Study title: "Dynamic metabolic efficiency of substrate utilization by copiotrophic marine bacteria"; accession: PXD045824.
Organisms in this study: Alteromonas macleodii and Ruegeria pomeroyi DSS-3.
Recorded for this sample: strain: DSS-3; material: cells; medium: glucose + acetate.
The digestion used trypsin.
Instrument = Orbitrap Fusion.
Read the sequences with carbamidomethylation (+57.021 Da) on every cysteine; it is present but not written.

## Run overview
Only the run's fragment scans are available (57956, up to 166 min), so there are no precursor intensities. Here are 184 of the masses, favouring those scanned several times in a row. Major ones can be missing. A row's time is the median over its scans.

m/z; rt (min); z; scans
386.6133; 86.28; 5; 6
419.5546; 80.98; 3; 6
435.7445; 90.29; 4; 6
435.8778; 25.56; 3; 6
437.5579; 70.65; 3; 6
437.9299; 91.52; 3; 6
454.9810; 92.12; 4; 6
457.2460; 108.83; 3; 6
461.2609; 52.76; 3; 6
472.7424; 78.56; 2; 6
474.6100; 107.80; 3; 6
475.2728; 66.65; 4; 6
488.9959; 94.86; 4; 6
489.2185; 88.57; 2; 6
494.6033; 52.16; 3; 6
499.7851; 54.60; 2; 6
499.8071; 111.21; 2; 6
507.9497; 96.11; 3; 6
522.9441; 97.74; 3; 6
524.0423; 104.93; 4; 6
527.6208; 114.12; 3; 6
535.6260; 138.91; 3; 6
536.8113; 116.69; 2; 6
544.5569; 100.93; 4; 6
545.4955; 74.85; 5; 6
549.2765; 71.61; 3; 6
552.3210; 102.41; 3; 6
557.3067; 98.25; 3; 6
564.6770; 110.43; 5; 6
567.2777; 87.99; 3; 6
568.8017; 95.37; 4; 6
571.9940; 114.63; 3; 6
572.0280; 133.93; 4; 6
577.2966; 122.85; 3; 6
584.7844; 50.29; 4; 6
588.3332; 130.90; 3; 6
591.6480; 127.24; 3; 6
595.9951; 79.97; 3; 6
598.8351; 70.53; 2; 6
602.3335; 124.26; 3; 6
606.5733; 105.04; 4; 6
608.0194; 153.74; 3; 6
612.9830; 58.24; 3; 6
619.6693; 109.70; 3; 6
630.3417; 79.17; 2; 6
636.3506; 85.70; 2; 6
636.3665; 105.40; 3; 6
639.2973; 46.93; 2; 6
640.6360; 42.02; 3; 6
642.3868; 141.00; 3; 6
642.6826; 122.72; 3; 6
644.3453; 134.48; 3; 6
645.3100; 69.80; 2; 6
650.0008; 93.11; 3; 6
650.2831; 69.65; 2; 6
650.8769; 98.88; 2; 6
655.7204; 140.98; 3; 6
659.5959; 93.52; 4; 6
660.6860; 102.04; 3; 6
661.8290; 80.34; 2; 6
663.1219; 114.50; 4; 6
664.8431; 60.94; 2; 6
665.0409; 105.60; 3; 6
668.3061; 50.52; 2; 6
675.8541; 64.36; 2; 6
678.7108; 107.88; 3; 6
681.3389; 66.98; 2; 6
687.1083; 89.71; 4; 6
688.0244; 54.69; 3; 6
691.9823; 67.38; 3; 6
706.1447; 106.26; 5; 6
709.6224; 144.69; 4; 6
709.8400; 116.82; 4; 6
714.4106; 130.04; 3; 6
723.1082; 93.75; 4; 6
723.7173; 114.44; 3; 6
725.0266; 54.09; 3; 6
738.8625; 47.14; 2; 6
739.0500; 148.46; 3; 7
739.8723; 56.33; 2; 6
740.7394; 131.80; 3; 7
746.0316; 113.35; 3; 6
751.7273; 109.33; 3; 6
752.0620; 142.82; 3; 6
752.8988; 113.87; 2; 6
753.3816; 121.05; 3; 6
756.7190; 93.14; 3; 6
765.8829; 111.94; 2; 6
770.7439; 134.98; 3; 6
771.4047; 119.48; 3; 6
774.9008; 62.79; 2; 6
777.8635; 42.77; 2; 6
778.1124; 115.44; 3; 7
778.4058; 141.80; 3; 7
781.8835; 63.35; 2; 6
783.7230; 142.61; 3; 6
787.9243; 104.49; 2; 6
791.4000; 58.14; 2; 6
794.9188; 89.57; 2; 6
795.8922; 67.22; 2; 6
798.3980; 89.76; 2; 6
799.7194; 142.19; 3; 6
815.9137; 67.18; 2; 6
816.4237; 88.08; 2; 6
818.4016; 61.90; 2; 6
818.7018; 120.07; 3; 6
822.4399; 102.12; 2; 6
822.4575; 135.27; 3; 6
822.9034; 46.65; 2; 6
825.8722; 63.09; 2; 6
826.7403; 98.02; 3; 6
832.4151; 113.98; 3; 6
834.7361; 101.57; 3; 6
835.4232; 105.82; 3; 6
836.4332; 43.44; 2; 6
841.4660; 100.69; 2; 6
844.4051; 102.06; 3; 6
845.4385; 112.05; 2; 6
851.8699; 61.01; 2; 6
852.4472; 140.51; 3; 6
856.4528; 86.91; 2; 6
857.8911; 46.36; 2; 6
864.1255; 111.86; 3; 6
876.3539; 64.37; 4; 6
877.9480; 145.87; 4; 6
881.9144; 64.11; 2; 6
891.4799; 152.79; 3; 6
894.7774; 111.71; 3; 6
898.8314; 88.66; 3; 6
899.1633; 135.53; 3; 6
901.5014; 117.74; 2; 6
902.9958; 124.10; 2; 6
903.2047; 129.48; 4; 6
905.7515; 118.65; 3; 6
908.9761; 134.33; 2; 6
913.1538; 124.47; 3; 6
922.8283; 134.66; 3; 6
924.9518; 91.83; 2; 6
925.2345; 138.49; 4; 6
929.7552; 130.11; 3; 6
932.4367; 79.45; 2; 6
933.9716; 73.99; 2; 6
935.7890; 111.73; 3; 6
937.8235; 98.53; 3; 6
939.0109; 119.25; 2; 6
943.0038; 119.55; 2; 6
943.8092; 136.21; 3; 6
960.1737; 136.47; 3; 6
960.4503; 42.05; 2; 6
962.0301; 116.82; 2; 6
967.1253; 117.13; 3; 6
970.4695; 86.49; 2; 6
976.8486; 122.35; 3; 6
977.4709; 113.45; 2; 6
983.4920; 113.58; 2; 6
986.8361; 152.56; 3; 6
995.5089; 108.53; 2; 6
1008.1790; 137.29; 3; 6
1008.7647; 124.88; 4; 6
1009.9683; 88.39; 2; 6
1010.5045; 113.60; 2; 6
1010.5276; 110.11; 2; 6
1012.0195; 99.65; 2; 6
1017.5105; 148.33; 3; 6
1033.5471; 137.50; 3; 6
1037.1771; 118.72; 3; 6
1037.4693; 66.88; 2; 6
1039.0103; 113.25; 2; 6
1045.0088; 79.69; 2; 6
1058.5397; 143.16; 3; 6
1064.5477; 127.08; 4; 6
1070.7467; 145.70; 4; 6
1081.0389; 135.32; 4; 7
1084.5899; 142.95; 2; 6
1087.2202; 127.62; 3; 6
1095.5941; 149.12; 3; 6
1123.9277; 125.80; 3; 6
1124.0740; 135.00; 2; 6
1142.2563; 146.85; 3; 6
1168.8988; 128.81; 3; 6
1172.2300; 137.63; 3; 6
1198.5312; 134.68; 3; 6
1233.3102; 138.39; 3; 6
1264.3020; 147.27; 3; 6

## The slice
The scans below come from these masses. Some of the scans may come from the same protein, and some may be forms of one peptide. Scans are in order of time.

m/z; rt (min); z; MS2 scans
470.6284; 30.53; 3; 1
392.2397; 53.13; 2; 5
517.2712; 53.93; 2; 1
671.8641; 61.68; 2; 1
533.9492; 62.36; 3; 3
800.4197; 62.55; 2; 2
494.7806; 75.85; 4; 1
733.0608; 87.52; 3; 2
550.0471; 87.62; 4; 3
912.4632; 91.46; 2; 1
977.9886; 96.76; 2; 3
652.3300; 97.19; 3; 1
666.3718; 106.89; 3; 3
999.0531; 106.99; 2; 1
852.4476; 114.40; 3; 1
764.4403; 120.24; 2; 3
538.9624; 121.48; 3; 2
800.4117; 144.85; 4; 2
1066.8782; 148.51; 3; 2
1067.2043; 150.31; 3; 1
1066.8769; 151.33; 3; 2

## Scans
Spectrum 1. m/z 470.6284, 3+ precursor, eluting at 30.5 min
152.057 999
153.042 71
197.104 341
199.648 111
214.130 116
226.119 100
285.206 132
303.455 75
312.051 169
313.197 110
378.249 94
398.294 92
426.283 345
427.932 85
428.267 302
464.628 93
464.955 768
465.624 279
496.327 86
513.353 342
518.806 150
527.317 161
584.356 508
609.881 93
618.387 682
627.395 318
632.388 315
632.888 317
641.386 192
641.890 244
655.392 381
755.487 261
Proposed peptide: GRVITGANKRPLK
Assignment confidence: high, 99%
Source protein: DNA-directed RNA polymerase subunit beta' (rpoC, Q5LMQ6)
Peaks accounted for:
precursor-NH3+++: 464.955
b6: 584.356
b7: 655.392
b4: 426.283
y4: 513.353
b2-NH3: 197.104
a7: 627.395
b12++ isotope: 632.888
b12++: 632.388
y6: 755.487
b10++: 527.317
b10-NH3++: 518.806
a3: 285.206
b2: 214.130
b3: 313.197
y6++: 378.249
precursor-H2O+++: 464.628
y4-NH3: 496.327

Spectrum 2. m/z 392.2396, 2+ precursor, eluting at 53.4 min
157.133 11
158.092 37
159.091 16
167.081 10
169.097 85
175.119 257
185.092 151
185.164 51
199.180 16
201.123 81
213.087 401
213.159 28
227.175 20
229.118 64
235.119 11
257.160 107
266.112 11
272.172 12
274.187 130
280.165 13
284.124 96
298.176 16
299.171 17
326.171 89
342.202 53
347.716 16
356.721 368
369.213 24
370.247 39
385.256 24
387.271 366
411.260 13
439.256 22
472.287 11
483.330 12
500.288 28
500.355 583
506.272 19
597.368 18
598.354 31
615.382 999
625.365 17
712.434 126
Proposed peptide: APDIIVR
Assignment confidence: high, 99%
Source protein: DNA-directed RNA polymerase subunit beta' (rpoC, Q5LMQ6)
Peaks accounted for:
y5: 615.382
y4: 500.355
int PD: 213.087
y6++: 356.721
y3: 387.271
y1: 175.119
int PD-CO: 185.092
y2: 274.187
y6: 712.434
y2-NH3: 257.160
b3: 284.124
int PDI: 326.171
b2: 169.097
int DI-CO: 201.123
int DI: 229.118
int DII: 342.202
int IV-CO: 185.164
y3-NH3: 370.247
y1-NH3: 158.092
y5-NH3: 598.354
int IV: 213.159
int PDII: 439.256
int II: 227.175
y5-H2O: 597.368
y6-H2O++: 347.716
int II-CO: 199.180
y4-NH3: 483.330
b3-H2O: 266.112

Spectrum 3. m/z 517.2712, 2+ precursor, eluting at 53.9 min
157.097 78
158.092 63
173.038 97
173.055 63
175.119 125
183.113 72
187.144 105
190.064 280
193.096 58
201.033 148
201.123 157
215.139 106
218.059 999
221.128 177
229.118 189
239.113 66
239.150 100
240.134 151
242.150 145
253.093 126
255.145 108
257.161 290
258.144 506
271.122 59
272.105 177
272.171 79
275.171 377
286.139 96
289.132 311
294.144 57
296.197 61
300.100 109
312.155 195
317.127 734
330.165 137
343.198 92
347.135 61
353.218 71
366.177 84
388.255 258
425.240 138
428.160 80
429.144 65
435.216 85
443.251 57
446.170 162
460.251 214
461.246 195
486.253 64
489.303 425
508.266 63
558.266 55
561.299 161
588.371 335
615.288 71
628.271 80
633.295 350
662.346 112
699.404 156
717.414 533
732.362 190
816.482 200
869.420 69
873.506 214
Proposed peptide: CGVEVTLQK
Assignment confidence: high, 99%
Source protein: DNA-directed RNA polymerase subunit beta' (rpoC, Q5LMQ6)
Peaks accounted for:
b2: 218.059
b3: 317.127
y6: 717.414
y2-NH3: 258.144
y4: 489.303
y2: 275.171
y5: 588.371
a3: 289.132
y2-H2O: 257.161
a2: 190.064
y3: 388.255
y8: 873.506
y7: 816.482
int EVT-H2O: 312.155
int VE: 229.118
b4: 446.170
int VT: 201.123
y6-H2O: 699.404
int LQ: 242.150
int EVT: 330.165
int TL: 215.139
int TL-CO: 187.144
int GVE: 286.139
int TLQ: 343.198
b4-H2O: 428.160
b6-H2O: 628.271
int GV: 157.097
int VT-H2O: 183.113
b8-H2O: 869.420
precursor-H2O++: 508.266
int EVTL: 443.251
Probably co-isolated: TFTHAGFETTSTPR, charge 3, m/z 518.25; its peaks: y1 175.119, y2 272.171, y4 460.251, b5 558.266, y5 561.299, b6 615.288, y6 662.346

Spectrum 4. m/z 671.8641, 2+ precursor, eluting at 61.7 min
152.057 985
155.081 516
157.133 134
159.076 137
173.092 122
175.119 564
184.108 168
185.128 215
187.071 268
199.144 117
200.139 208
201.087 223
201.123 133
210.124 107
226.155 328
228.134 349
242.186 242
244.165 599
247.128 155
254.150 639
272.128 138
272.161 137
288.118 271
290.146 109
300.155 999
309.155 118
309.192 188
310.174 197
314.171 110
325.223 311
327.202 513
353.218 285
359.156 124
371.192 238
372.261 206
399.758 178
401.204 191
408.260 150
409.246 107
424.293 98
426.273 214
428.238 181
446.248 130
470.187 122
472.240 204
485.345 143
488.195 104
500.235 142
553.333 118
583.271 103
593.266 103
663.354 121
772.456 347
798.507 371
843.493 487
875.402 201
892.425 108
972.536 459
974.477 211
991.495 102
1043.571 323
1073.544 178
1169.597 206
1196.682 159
Proposed peptide: ADLAEATGELKPK
Assignment confidence: high, 99%
Source protein: DNA-directed RNA polymerase subunit beta' (rpoC, Q5LMQ6)
Peaks accounted for:
b3: 300.155
y2: 244.165
y6-H2O++: 327.202
y8: 843.493
y9: 972.536
y7: 772.456
y2-H2O: 226.155
y10: 1043.571
int TGE: 288.118
b2: 187.071
b4: 371.192
y3: 372.261
a5: 472.240
int TGEL: 401.204
y4: 485.345
b5: 500.235
a2: 159.076
a3: 272.161
int EATG: 359.156
precursor-NH3++: 663.354
int LAE: 314.171

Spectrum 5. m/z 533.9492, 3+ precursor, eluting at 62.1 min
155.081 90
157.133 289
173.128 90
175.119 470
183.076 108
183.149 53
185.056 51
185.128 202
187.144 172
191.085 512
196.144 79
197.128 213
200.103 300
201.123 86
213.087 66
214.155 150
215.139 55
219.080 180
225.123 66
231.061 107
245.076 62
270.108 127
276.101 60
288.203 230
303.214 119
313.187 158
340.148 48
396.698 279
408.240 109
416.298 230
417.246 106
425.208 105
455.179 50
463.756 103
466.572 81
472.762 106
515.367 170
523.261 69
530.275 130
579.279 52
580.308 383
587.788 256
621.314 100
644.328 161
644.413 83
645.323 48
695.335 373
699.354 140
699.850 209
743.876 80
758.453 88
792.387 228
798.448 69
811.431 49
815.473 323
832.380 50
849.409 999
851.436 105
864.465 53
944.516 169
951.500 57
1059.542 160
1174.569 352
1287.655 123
Proposed peptide: IAQIDDEGNEVLKR
Assignment confidence: high, 99%
Source protein: DNA-directed RNA polymerase subunit beta' (rpoC, Q5LMQ6)
Peaks accounted for:
y1: 175.119
y10: 1174.569
y7: 815.473
int AQ: 200.103
a2: 157.133
y10++: 587.788
y3: 416.298
y12-NH3++: 699.850
b2: 185.128
y4: 515.367
y8: 944.516
y11++: 644.328
y9: 1059.542
b3: 313.187
y12-H2O++: 699.354
y9++: 530.275
y11: 1287.655
y2: 303.214
y7++: 408.240
int DD: 231.061
y8++: 472.762
y8-H2O++: 463.756
y6: 758.453
y5: 644.413
y13++: 743.876
y7-NH3: 798.448
int DE: 245.076
y10-NH3++: 579.279
Probably co-isolated: SMGPDYELR, charge 2, m/z 534.24; its peaks: b2 219.080, b3 276.101, y2 288.203, y3 417.246, y4 580.308, y5 695.335, y6 792.387, y7 849.409

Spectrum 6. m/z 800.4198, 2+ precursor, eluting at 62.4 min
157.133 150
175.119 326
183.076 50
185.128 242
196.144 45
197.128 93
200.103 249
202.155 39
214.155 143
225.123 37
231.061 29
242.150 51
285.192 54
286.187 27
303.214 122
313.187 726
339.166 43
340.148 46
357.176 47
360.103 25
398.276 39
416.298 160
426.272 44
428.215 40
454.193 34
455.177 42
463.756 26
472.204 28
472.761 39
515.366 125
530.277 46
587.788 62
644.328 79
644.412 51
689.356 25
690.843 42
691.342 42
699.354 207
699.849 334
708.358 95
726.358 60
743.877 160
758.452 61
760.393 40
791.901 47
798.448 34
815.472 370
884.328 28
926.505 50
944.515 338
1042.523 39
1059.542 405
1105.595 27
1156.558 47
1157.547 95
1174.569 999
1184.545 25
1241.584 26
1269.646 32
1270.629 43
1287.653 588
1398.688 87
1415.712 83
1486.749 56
Same neutral mass as scan 5, at another charge and at about the same time. Recurring here: that scan's y8++, y9, y9++, y10, y10++, y11, y11++ and y13++.
Proposed peptide: IAQIDDEGNEVLKR
Assignment confidence: high, 99%
Source protein: DNA-directed RNA polymerase subunit beta' (rpoC, Q5LMQ6)
Peaks accounted for:
y10: 1174.569
b3: 313.187
y11: 1287.653
y9: 1059.542
y7: 815.472
y8: 944.515
y12-NH3++: 699.849
y1: 175.119
int AQ: 200.103
b2: 185.128
y12-H2O++: 699.354
y13++: 743.877
y3: 416.298
a2: 157.133
int QI-CO: 214.155
y4: 515.366
y2: 303.214
y12++: 708.358
y10-NH3: 1157.547
y12-NH3: 1398.688
y12: 1415.712
y11++: 644.328
y10++: 587.788
y6: 758.452
y13: 1486.749
a3: 285.192
int QI: 242.150
y5: 644.412
y8-H2O: 926.505
precursor-NH3++: 791.901
y10-H2O: 1156.558
int QID: 357.176
y9++: 530.277
b4: 426.272
y11-NH3: 1270.629
int AQID: 428.215
a4: 398.276
y8++: 472.761
y9-NH3: 1042.523
y7-NH3: 798.448
y11-H2O: 1269.646
int DD: 231.061
int QIDD: 472.204
y2-NH3: 286.187
y8-H2O++: 463.756
b11: 1184.545
int DDE: 360.103

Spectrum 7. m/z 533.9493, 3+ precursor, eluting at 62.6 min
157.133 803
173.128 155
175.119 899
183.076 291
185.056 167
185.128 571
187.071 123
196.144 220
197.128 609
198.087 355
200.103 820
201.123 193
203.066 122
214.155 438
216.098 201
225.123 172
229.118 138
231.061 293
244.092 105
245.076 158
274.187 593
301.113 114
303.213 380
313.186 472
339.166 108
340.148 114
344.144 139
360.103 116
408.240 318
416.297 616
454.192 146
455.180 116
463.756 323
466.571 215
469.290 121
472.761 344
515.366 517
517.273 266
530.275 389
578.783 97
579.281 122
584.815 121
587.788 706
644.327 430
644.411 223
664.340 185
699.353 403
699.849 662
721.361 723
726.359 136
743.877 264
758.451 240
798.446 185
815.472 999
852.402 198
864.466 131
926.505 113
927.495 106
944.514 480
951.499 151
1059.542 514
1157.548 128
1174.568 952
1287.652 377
Same precursor as scan 5. Recurring here: that scan's y8++, y9, y9++, y10, y10++, y11, y11++ and y13++.
Proposed peptide: IAQIDDEGNEVLKR
Assignment confidence: high, 99%
Source protein: DNA-directed RNA polymerase subunit beta' (rpoC, Q5LMQ6)
Peaks accounted for:
y7: 815.472
y10: 1174.568
y1: 175.119
int AQ: 200.103
a2: 157.133
y10++: 587.788
y12-NH3++: 699.849
y3: 416.297
b2: 185.128
y4: 515.366
y9: 1059.542
y8: 944.514
b3: 313.186
y11++: 644.327
y12-H2O++: 699.353
y9++: 530.275
y2: 303.213
y11: 1287.652
y8++: 472.761
y8-H2O++: 463.756
y7++: 408.240
int DD: 231.061
y13++: 743.877
y6: 758.451
y5: 644.411
int ID-CO: 201.123
y7-NH3: 798.446
int DE: 245.076
int IDD: 344.144
int ID: 229.118
y10-NH3: 1157.548
int EG: 187.071
y10-H2O++ isotope: 579.281
int DD-CO: 203.066
int DDE: 360.103
int EGN: 301.113
y8-H2O: 926.505
y8-NH3: 927.495
int NE: 244.092
y10-H2O++: 578.783
Probably co-isolated: GSAMGFGADVR, charge 2, m/z 534.25; its peaks: b3 216.098, y2 274.187, y5 517.273, y6 664.340, y7 721.361, y8 852.402

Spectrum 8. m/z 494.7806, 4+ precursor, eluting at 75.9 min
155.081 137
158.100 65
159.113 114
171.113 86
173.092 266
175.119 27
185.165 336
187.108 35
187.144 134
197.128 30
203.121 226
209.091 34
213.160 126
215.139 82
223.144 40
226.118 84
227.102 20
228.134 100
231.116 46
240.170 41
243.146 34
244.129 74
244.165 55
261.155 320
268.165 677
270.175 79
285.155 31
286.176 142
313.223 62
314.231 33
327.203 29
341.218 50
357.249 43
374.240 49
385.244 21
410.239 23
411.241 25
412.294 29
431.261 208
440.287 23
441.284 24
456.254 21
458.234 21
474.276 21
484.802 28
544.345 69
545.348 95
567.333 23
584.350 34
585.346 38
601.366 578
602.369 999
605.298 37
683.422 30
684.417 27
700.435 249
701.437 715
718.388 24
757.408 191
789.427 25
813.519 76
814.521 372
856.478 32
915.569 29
Proposed peptide: none found

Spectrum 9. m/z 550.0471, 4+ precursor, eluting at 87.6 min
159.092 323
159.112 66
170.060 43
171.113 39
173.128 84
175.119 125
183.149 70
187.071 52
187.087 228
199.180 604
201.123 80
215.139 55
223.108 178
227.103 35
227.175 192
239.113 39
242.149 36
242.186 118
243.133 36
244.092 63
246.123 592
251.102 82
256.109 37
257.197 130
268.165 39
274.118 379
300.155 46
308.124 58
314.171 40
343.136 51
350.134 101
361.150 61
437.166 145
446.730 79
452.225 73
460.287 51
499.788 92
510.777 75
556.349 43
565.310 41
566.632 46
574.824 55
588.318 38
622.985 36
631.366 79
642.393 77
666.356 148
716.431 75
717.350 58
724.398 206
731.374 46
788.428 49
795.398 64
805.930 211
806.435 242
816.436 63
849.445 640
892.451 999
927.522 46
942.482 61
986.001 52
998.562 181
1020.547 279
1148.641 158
Proposed peptide: ILSWSYGEIKKPETINYR
Assignment confidence: high, 99%
Source protein: DNA-directed RNA polymerase subunit beta' (rpoC, Q5LMQ6)
Peaks accounted for:
y7: 892.451
y14++: 849.445
a2: 199.180
int SW-CO: 246.123
int SW: 274.118
immonium W: 159.092
y8: 1020.547
y13++ isotope: 806.435
y13++: 805.930
y12++: 724.398
b2: 227.175
int SY-CO: 223.108
y9: 1148.641
y5: 666.356
int SYGE: 437.166
int KK: 257.197
y1: 175.119
int IK: 242.186
int YGE: 350.134
int LS-CO: 173.128
int SY: 251.102
int LS: 201.123
y7++: 446.730
y10++: 631.366
y8++: 510.777
y3: 452.225
y6: 795.398
y15++: 942.482
int SWS: 361.150
int SYG: 308.124
y9++: 574.824
int TI: 215.139
y16++: 986.001
int GE: 187.071
y14+++: 566.632
int GEI: 300.155
y4: 565.310
int SW-H2O: 256.109
int EI: 243.133
int PE: 227.103

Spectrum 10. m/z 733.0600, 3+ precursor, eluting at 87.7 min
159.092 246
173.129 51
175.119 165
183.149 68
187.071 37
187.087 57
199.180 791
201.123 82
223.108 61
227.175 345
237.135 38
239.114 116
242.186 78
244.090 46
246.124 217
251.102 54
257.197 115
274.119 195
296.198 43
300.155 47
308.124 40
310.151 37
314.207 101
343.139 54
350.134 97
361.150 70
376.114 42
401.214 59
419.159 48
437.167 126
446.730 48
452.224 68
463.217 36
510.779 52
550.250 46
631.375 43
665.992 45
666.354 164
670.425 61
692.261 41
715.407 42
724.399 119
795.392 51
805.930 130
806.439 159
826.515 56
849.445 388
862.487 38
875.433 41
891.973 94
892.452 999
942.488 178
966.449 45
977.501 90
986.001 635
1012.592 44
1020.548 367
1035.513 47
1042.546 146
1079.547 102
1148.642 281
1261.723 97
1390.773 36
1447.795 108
The same neutral mass as scan 9, at another charge and at about the same time. Shared peaks include scan 9's y8, y8++, y9, y12++, y13++, y14++, y15++ and y16++.
Proposed peptide: ILSWSYGEIKKPETINYR
Assignment confidence: high, 99%
Source protein: DNA-directed RNA polymerase subunit beta' (rpoC, Q5LMQ6)
Peaks accounted for:
y7: 892.452
a2: 199.180
y16++: 986.001
y14++: 849.445
y8: 1020.548
b2: 227.175
y9: 1148.642
immonium W: 159.092
int SW-CO: 246.124
int SW: 274.119
y15++: 942.488
y1: 175.119
y5: 666.354
y13++ isotope: 806.439
y17++: 1042.546
y13++: 805.930
int SYGE: 437.167
y12++: 724.399
int KK: 257.197
y12: 1447.795
b3: 314.207
int YGE: 350.134
y10: 1261.723
int LS: 201.123
int IK: 242.186
int SWS: 361.150
y3: 452.224
int SY-CO: 223.108
int SWS-H2O: 343.139
int SY: 251.102
y8++: 510.779
y6: 795.392
int LS-CO: 173.129
y7++: 446.730
int GEI: 300.155
b3-H2O: 296.198
y7-NH3: 875.433
int SYG: 308.124
int GE: 187.071
y11: 1390.773
int YGEI: 463.217

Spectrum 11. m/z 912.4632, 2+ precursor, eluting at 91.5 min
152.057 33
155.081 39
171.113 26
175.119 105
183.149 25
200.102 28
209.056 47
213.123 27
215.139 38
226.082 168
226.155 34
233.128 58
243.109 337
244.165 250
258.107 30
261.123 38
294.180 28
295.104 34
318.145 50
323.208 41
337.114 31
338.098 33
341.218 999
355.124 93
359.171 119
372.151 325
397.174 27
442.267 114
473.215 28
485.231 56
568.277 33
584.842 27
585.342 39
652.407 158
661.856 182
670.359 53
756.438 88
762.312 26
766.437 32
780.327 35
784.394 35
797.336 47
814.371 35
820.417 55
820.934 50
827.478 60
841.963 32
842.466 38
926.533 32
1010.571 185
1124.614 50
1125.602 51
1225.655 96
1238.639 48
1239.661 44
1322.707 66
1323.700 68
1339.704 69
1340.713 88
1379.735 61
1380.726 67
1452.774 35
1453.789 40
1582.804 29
Proposed peptide: NQELTNNPFNPLTPPK
Assignment confidence: high, 99%
Source protein: DNA-directed RNA polymerase subunit beta' (rpoC, Q5LMQ6)
Peaks accounted for:
y3: 341.218
b2: 243.109
b3: 372.151
y2: 244.165
y9: 1010.571
b2-NH3: 226.082
y6: 652.407
int NPF: 359.171
y4: 442.267
b3-NH3: 355.124
y12 isotope: 1340.713
y12: 1339.704
b4: 485.231
y12++: 670.359
y10: 1124.614
y11: 1238.639
b7-NH3: 797.336
y3-H2O: 323.208
y13 isotope: 1453.789
int LT: 215.139
y13: 1452.774
b7: 814.371
y2-H2O: 226.155
b5-H2O: 568.277
y7: 766.437
int QE: 258.107
int NNPF: 473.215

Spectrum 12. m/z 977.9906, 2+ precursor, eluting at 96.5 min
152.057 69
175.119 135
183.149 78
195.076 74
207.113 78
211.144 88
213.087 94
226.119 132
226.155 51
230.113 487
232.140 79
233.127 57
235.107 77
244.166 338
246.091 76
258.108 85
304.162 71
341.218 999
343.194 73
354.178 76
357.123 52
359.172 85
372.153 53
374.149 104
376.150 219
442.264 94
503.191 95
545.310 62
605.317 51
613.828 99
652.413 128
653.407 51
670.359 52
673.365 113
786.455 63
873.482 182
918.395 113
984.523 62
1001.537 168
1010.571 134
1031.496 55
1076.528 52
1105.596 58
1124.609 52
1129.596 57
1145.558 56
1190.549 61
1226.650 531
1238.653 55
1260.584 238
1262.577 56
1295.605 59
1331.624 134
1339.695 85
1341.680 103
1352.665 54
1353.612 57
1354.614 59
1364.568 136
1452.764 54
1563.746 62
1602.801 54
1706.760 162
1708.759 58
Compared with scan 11, the neutral mass is about 131.05 Da heavier. The peaks in common include that scan's y2, y3, y4, y9, y10, y11, y12 and y12++.
Proposed peptide: MNQELTNNPFNPLTPPK
Assignment confidence: high, 99%
Source protein: DNA-directed RNA polymerase subunit beta' (rpoC, Q5LMQ6)
Peaks accounted for:
y3: 341.218
y2: 244.166
y9: 1010.571
b3: 374.149
b4: 503.191
y4: 442.264
int NPF: 359.172
y12: 1339.695
b2: 246.091
y11: 1238.653
int NQE: 372.153
b3-NH3: 357.123
y12++: 670.359
y10: 1124.609
y2-H2O: 226.155

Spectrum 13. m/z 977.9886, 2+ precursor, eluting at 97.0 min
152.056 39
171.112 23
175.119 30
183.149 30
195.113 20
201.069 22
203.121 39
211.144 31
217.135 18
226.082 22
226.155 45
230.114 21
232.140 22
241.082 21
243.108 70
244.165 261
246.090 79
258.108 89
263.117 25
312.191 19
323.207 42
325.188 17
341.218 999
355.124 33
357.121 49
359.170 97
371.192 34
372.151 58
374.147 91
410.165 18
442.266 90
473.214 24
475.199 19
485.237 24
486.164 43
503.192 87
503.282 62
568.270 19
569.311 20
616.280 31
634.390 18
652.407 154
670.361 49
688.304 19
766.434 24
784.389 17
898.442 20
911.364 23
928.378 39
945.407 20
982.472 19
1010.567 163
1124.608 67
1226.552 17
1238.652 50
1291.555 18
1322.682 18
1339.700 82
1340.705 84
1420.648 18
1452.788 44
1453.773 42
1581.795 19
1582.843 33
The same precursor as scan 12. Recurring here: scan 12's b4, y2, y3, y4, y9, y10, y11 and y12.
Proposed peptide: MNQELTNNPFNPLTPPK
Assignment confidence: high, 99%
Source protein: DNA-directed RNA polymerase subunit beta' (rpoC, Q5LMQ6)
Peaks accounted for:
y3: 341.218
y2: 244.165
y9: 1010.567
y6: 652.407
int NPF: 359.170
b3: 374.147
y4: 442.266
int QE: 258.108
b4: 503.192
y12 isotope: 1340.705
y12: 1339.700
b2: 246.090
int NQ: 243.108
y10: 1124.608
int NQE: 372.151
y11: 1238.652
b3-NH3: 357.121
y2-H2O: 226.155
y13: 1452.788
b4-NH3: 486.164
y3-H2O: 323.207
b8-NH3: 928.378
int QEL: 371.192
int PL: 211.144
b5: 616.280
int PL-CO: 183.149
int NNPF: 473.214
int NQEL: 485.237
int QE-CO: 230.114
b8: 945.407
int PFNPL: 569.311
int PP: 195.113
int PLT: 312.191
a4: 475.199
y6-H2O: 634.390
y12-NH3: 1322.682
int NPL: 325.188

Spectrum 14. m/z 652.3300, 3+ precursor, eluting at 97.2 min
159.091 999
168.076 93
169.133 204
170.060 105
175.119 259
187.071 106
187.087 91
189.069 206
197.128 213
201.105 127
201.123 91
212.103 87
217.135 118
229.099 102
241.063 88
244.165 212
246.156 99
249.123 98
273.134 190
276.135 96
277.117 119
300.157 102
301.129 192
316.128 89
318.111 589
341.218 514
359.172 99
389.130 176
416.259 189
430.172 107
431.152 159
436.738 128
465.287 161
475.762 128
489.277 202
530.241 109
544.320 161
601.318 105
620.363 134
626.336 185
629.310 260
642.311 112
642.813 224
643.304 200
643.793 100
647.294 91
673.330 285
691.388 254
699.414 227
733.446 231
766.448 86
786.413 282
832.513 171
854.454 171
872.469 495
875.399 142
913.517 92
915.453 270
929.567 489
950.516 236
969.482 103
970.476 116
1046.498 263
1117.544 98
Compared with scan 11, the neutral mass is about 131.06 Da heavier. Shared peaks include scan 11's y2, y3 and y7.
Proposed peptide: MNQELTNNPFNPLTPPK
Assignment confidence: fairly high, 90%
Source protein: DNA-directed RNA polymerase subunit beta' (rpoC, Q5LMQ6)
Peaks accounted for:
y3: 341.218
y2: 244.165
y8: 913.517
y7: 766.448
Probably co-isolated: QGFDYFQGIAR, charge 2, m/z 651.32; its peaks: y1 175.119, y2 246.156, y4 416.259, y5 544.320, y6 691.388, y7 854.454, y8 969.482

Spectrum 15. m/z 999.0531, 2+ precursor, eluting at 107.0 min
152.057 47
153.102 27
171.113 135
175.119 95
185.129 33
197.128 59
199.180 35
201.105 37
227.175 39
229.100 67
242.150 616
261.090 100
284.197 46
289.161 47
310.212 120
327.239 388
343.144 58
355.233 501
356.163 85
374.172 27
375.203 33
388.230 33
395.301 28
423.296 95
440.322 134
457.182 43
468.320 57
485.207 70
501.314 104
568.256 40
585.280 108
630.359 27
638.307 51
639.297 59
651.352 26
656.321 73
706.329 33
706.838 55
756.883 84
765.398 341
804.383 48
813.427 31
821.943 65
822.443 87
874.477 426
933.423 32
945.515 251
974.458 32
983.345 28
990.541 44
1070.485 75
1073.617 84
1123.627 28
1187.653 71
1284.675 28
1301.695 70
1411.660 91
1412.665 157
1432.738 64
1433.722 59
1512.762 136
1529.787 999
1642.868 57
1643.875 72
Proposed peptide: LGALLPMNNKAPFELVNR
Assignment confidence: high, 99%
Source protein: DNA-directed RNA polymerase subunit beta' (rpoC, Q5LMQ6)
Peaks accounted for:
y13: 1529.787
b3: 242.150
b4: 355.233
y7: 874.477
a4: 327.239
y13++: 765.398
y8: 945.515
y13-NH3: 1512.762
b2: 171.113
a5: 440.322
int PMNNK: 585.280
y4: 501.314
y1: 175.119
y14++ isotope: 822.443
y9: 1073.617
y13-NH3++: 756.883
int PMNNKA: 656.321
y14 isotope: 1643.875
y10: 1187.653
y11: 1301.695
int PM: 229.100
y14++: 821.943
y12: 1432.738
int PMN: 343.144
b5: 468.320
y14: 1642.868
y2: 289.161
precursor-NH3++: 990.541
int LL: 227.175
int PM-CO: 201.105
int LL-CO: 199.180
y3: 388.230
int AL: 185.129
y14-NH3++: 813.427
y11-NH3: 1284.675
b11: 1123.627
b2-H2O: 153.102
y5: 630.359
int PFE: 374.172
y11++: 651.352

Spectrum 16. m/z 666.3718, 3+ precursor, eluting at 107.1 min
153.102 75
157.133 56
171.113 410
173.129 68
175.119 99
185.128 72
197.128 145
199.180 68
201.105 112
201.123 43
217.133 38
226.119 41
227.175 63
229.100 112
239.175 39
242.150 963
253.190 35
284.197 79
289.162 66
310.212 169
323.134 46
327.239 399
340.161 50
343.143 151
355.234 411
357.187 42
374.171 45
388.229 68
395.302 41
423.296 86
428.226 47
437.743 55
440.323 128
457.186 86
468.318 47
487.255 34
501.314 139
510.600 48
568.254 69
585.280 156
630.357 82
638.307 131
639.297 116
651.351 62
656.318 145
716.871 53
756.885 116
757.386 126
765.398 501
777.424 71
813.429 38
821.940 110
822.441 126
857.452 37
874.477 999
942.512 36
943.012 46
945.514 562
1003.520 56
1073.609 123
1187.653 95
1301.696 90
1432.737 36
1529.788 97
Same neutral mass as scan 15, at another charge and at about the same time. Recurring here: scan 15's y9, y10, y11, y11++, y12, y13, y13++ and y14++.
Proposed peptide: LGALLPMNNKAPFELVNR
Assignment confidence: high, 99%
Source protein: DNA-directed RNA polymerase subunit beta' (rpoC, Q5LMQ6)
Peaks accounted for:
y7: 874.477
b3: 242.150
y8: 945.514
y13++: 765.398
b4: 355.234
b2: 171.113
a4: 327.239
int PMNNK: 585.280
int PMN: 343.143
int PMNNKA: 656.318
y4: 501.314
a5: 440.323
y13-NH3++ isotope: 757.386
y14++ isotope: 822.441
y9: 1073.609
y13-NH3++: 756.885
int PM: 229.100
int PM-CO: 201.105
y14++: 821.940
y1: 175.119
y13: 1529.788
y10: 1187.653
y11: 1301.696
int PMNN: 457.186
y5: 630.357
b2-H2O: 153.102
int AL: 185.128
y6: 777.424
int LL-CO: 199.180
y3: 388.229
y2: 289.162
int LL: 227.175
y11++: 651.351
int AL-CO: 157.133
y7++: 437.743
y12++: 716.871
int NNKA: 428.226
b5: 468.318
y17++ isotope: 943.012
int PFE: 374.171
int NNK: 357.187
y14-NH3++: 813.429
y7-NH3: 857.452
y12: 1432.737
y17++: 942.512
int PFEL: 487.255

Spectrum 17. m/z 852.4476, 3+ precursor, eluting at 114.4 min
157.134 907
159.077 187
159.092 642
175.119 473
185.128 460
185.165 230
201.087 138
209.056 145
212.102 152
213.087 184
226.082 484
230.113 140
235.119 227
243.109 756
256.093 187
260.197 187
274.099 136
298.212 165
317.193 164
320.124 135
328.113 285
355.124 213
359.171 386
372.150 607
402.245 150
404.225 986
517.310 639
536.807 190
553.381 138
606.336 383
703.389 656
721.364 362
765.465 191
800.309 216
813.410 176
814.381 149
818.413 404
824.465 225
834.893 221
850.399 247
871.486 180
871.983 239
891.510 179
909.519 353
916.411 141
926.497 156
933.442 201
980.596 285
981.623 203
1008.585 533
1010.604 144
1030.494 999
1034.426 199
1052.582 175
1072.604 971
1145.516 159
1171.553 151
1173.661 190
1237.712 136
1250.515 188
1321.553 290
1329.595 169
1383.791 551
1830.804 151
Against scan 11, the neutral mass is about 731.41 Da heavier. Recurring here: scan 11's b2 and b3. Shifted by that mass: scan 11's y3 to 1072.604 (y9 here), y4 to 1173.661 (y10 here), y6 to 1383.791 (y12 here).
Proposed peptide: NQELTNNPFNPLTPPKVFDEIK
Assignment confidence: fairly high, 90%
Source protein: DNA-directed RNA polymerase subunit beta' (rpoC, Q5LMQ6)
Peaks accounted for:
y9: 1072.604
b2: 243.109
b3: 372.150
y12: 1383.791
b2-NH3: 226.082
int NPF: 359.171
y15++ isotope: 871.983
b3-NH3: 355.124
y10: 1173.661
y9++: 536.807
y2: 260.197
y15++: 871.486
Probably co-isolated: AILVRPDGSVLDSAEAGLQASHPHPGWSEQDPDDWLSAAR, charge 5, m/z 851.01; its peaks: y1 175.119, b2 185.128, b3 298.212, y3 317.193, y4 404.225, y5 517.310, b5 553.381, y6 703.389, b7 765.465, y7 818.413, b9 909.519, y8 933.442, b10 1008.585, y9 1030.494

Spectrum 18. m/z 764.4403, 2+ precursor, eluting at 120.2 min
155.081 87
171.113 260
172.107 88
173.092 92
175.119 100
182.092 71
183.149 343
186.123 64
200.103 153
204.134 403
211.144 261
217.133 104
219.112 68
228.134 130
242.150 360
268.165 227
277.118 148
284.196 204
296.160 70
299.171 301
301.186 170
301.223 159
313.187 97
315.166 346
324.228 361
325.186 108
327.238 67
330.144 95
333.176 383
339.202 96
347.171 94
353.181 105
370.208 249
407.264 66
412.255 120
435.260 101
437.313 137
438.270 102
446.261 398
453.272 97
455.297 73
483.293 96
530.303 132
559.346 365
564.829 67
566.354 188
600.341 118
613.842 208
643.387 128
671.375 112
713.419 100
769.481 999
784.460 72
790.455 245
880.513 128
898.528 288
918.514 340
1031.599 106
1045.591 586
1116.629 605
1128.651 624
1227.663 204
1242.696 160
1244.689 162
Proposed peptide: LGIQAFEPILIEGK
Assignment confidence: high, 99%
Source protein: DNA-directed RNA polymerase subunit beta' (rpoC, Q5LMQ6)
Peaks accounted for:
y7: 769.481
y10: 1116.629
y9: 1045.591
y2: 204.134
y4: 446.261
y3: 333.176
y5: 559.346
int PIL: 324.228
int IQ: 242.150
y3-H2O: 315.166
int PI-CO: 183.149
int GIQ: 299.171
y8: 898.528
int PI: 211.144
b2: 171.113
int GIQA: 370.208
y11-H2O++: 613.842
b3: 284.196
y11-NH3: 1227.663
int PILIE: 566.354
y11: 1244.689
int QA: 200.103
int FE: 277.118
int PILI: 437.313
y8-H2O: 880.513
b4: 412.255
int EPIL: 453.272
int IQA: 313.187
b5: 483.293
int QAF: 347.171
int QA-CO: 172.107
a5: 455.297
int AF: 219.112
y2-H2O: 186.123
Probably co-isolated: ATINPIQFIQQVR, charge 2, m/z 764.44; its peaks: b2 173.092, y1 175.119, y4 530.303, y5 643.387, y6 790.455, y7 918.514, y8 1031.599, y9 1128.651, y10 1242.696

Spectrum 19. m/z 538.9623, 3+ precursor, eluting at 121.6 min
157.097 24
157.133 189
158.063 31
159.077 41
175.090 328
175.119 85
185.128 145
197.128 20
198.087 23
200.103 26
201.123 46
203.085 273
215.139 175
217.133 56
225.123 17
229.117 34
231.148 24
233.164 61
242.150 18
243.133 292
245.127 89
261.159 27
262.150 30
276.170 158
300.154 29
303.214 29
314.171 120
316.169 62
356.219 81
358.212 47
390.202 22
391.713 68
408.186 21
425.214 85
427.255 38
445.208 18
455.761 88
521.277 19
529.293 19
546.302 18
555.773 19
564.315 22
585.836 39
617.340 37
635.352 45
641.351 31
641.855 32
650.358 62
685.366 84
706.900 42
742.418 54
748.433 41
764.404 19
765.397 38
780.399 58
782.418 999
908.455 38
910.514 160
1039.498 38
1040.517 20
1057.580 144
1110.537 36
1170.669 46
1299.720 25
Proposed peptide: MALELFKPFIYSR
Assignment confidence: high, 99%
Source protein: DNA-directed RNA polymerase subunit beta' (rpoC, Q5LMQ6)
Peaks accounted for:
y6: 782.418
a2: 175.090
int LE: 243.133
b2: 203.085
int LE-CO: 215.139
y7: 910.514
int FK: 276.170
y8: 1057.580
int ALE: 314.171
y2-NH3: 245.127
y7++: 455.761
y3: 425.214
y1: 175.119
y5: 685.366
int LEL: 356.219
y6++: 391.713
b3: 316.169
y10++: 650.358
int LF-CO: 233.164
y12++: 742.418
int PFI: 358.212
y9: 1170.669
y11++: 706.900
y9++: 585.836
int ALEL: 427.255
y6-NH3: 765.397
y10-H2O++ isotope: 641.855
y10-H2O++: 641.351
y2: 262.150
int LF: 261.159
int ELF: 390.202
y3-NH3: 408.186
y4-NH3: 521.277
y6-H2O: 764.404
y8++: 529.293
b4: 445.208
int LE-H2O: 225.123
Probably co-isolated: AIGVAQSALDIAMQYAQDRK, charge 4, m/z 538.03; its peaks: b2 185.128, b3 242.150, y2 303.214, y4 546.302, y5 617.340, y6 780.399, y7 908.455, y8 1039.498, y9 1110.537

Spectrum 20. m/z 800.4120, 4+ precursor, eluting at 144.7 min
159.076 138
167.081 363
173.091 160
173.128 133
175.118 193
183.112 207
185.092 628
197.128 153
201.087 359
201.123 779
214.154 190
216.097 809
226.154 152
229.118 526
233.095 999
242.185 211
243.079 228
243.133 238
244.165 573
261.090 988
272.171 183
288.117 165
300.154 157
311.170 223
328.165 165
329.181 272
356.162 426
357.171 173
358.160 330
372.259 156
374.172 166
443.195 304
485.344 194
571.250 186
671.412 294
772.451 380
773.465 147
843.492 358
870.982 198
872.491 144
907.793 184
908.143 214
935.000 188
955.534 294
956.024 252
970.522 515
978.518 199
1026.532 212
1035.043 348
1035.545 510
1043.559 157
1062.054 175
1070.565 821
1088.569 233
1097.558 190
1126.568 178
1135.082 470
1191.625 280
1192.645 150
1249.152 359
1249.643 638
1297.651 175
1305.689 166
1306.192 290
Compared with scan 4, the neutral mass is about 1855.91 Da heavier. Recurring here: scan 4's y2, y3, y4, y7, y8 and y10.
Proposed peptide: EMLSQIDLEAEAEQLRADLAEATGELKPK
Assignment confidence: high, 99%
Source protein: DNA-directed RNA polymerase subunit beta' (rpoC, Q5LMQ6)
Peaks accounted for:
a2: 233.095
b2: 261.090
y20++: 1070.565
int SQ: 216.097
int LS: 201.123
y23++ isotope: 1249.643
y2: 244.165
int ID: 229.118
y18++: 970.522
y19++ isotope: 1035.545
y21++: 1135.082
b3-H2O: 356.162
y7: 772.451
int EA: 201.087
y23++: 1249.152
y8: 843.492
y19++: 1035.043
int DLE: 358.160
b4-H2O: 443.195
y6: 671.412
y24++ isotope: 1306.192
y22++: 1191.625
int LSQ: 329.181
int LE: 243.133
b2-H2O: 243.079
int LSQ-H2O: 311.170
y10-NH3: 1026.532
int LK: 242.185
int LS-H2O: 183.112
y4: 485.344
y17++: 935.000
b5-H2O: 571.250
y21-NH3++: 1126.568
y20-NH3++: 1062.054
y24++: 1305.689
b3: 374.172
int TGE: 288.117
int AT: 173.091
int ADL: 300.154
y10: 1043.559
y3: 372.259
y2-H2O: 226.154
int TG: 159.076
int LS-CO: 173.128

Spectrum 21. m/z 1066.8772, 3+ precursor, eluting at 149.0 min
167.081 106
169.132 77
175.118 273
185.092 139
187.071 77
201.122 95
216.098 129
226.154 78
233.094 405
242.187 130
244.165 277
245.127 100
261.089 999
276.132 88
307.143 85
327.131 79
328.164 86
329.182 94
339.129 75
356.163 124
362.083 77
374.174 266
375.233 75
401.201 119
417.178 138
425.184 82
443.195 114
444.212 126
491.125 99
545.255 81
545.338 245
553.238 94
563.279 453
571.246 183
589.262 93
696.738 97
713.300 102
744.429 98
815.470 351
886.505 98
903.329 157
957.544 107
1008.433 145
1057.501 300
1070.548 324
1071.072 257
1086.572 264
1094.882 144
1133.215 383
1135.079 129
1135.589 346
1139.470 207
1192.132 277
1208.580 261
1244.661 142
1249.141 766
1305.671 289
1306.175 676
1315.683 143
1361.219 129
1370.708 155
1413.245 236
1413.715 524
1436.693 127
The same neutral mass as scan 20, at another charge, but 4 min later. The peaks in common include that scan's b2, b3, y2, y20++, y21++, y23++ and y24++.
Proposed peptide: EMLSQIDLEAEAEQLRADLAEATGELKPK
Assignment confidence: fairly high, 90%
Source protein: DNA-directed RNA polymerase subunit beta' (rpoC, Q5LMQ6)
Peaks accounted for:
b2: 261.089
y23++: 1249.141
y24++ isotope: 1306.175
a2: 233.094
y20++: 1070.548
y24++: 1305.671
y2: 244.165
b3: 374.174
y26++: 1413.245
b5-H2O: 571.246
y25-NH3++: 1361.219
y21++: 1135.079
b3-H2O: 356.163
int TGEL: 401.201
b4-H2O: 443.195
int LSQ: 329.182
b5: 589.262
y2-H2O: 226.154

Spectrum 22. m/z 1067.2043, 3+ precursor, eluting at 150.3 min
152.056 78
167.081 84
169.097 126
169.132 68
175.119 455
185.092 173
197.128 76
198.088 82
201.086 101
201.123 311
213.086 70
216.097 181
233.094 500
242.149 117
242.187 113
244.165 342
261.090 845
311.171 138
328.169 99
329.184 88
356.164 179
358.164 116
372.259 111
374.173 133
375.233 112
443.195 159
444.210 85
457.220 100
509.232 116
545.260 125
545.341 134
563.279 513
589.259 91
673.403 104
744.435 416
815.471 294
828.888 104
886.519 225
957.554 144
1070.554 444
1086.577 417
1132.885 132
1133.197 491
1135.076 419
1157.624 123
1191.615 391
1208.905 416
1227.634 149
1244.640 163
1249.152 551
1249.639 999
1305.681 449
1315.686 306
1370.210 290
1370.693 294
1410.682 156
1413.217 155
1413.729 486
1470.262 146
Relative to scan 20, this peptide measures about 0.97 Da heavier. Shared peaks include scan 20's b3, y2, y3, y20++, y21++, y22++, y23++ and y24++.
Proposed peptide: EMLSQ[Deamidated]IDLEAEAEQLRADLAEATGELKPK
Assignment confidence: fairly high, 85%
Other contenders: EMLSQIDLEAEAEQLRADLAEATGELKPK with an M+1 precursor [very low, 5%]
Either deamidation, or the instrument picked a heavier isotope.
Source protein: DNA-directed RNA polymerase subunit beta' (rpoC, Q5LMQ6)
Peaks accounted for, taking the likeliest candidate:
b2: 261.090
y23++: 1249.152
a2: 233.094
y26++: 1413.729
y24++: 1305.681
y20++: 1070.554
y21++: 1135.076
y22++: 1191.615
y2: 244.165
y25++: 1370.210
b3-H2O: 356.164
b4-H2O: 443.195
y27++: 1470.262
b3: 374.173
y3: 372.259

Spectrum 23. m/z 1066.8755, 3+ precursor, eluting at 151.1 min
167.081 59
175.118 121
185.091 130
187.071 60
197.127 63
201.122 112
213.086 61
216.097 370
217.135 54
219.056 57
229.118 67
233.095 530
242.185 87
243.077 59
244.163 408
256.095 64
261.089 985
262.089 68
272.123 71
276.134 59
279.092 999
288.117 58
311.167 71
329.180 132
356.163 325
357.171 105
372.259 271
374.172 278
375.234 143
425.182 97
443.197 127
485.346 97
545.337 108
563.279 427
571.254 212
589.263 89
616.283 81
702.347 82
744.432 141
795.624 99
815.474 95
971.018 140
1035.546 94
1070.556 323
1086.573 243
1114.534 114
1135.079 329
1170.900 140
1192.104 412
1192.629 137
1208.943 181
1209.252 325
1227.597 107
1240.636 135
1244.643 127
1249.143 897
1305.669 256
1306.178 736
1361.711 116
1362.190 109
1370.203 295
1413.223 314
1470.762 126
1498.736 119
The same precursor as scan 21, but 2 min later. Recurring here: that scan's b3, b5, y2, y20++, y21++, y23++, y24++ and y26++.
Proposed peptide: EMLSQIDLEAEAEQLRADLAEATGELKPK
Assignment confidence: fairly high, 90%
Source protein: DNA-directed RNA polymerase subunit beta' (rpoC, Q5LMQ6)
Peaks accounted for:
b2: 261.089
y23++: 1249.143
y24++ isotope: 1306.178
a2: 233.095
y2: 244.163
int SQ: 216.097
y21++: 1135.079
b3-H2O: 356.163
y20++: 1070.556
y26++: 1413.223
b3: 374.172
y3: 372.259
y24++: 1305.669
b5-H2O: 571.254
y23-NH3++: 1240.636
int LSQ: 329.180
b4-H2O: 443.197
int LS: 201.122
y4: 485.346
b5: 589.263
int LK: 242.185
b6: 702.347
int LSQ-H2O: 311.167
int AEA: 272.123
int ID: 229.118
int AD: 187.071
b2-H2O: 243.077
int TGE: 288.117

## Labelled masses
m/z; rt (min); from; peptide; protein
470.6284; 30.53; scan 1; GRVITGANKRPLK; rpoC
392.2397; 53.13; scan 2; APDIIVR; rpoC
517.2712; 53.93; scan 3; CGVEVTLQK; rpoC
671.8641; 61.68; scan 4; ADLAEATGELKPK; rpoC
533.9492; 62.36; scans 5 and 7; IAQIDDEGNEVLKR; rpoC
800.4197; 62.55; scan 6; IAQIDDEGNEVLKR; rpoC
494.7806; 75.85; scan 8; no label; -
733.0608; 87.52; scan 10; ILSWSYGEIKKPETINYR; rpoC
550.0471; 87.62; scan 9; ILSWSYGEIKKPETINYR; rpoC
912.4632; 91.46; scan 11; NQELTNNPFNPLTPPK; rpoC
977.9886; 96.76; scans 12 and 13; MNQELTNNPFNPLTPPK; rpoC
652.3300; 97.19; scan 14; MNQELTNNPFNPLTPPK; rpoC
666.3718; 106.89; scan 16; LGALLPMNNKAPFELVNR; rpoC
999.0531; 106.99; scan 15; LGALLPMNNKAPFELVNR; rpoC
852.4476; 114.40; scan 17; NQELTNNPFNPLTPPKVFDEIK; rpoC
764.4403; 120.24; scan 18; LGIQAFEPILIEGK; rpoC
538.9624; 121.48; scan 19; MALELFKPFIYSR; rpoC
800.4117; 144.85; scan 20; EMLSQIDLEAEAEQLRADLAEATGELKPK; rpoC
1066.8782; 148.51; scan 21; EMLSQIDLEAEAEQLRADLAEATGELKPK; rpoC
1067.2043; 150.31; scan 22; EMLSQ[Deamidated]IDLEAEAEQLRADLAEATGELKPK; rpoC
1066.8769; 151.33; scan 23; EMLSQIDLEAEAEQLRADLAEATGELKPK; rpoC

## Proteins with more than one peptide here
- Scans 1, 2, 3, 4, 5, 6, 7, 9, 10, 11, 12, 13, 14, 15, 16, 17, 18, 19, 20, 21, 22 and 23: 13 peptides of DNA-directed RNA polymerase subunit beta' (rpoC, Q5LMQ6). These scans cover residues 1-23, 32-49, 90-98, 190-218, 290-296, 316-328, 375-387, 435-448, 555-568 and 578-595 of its 1413 residues.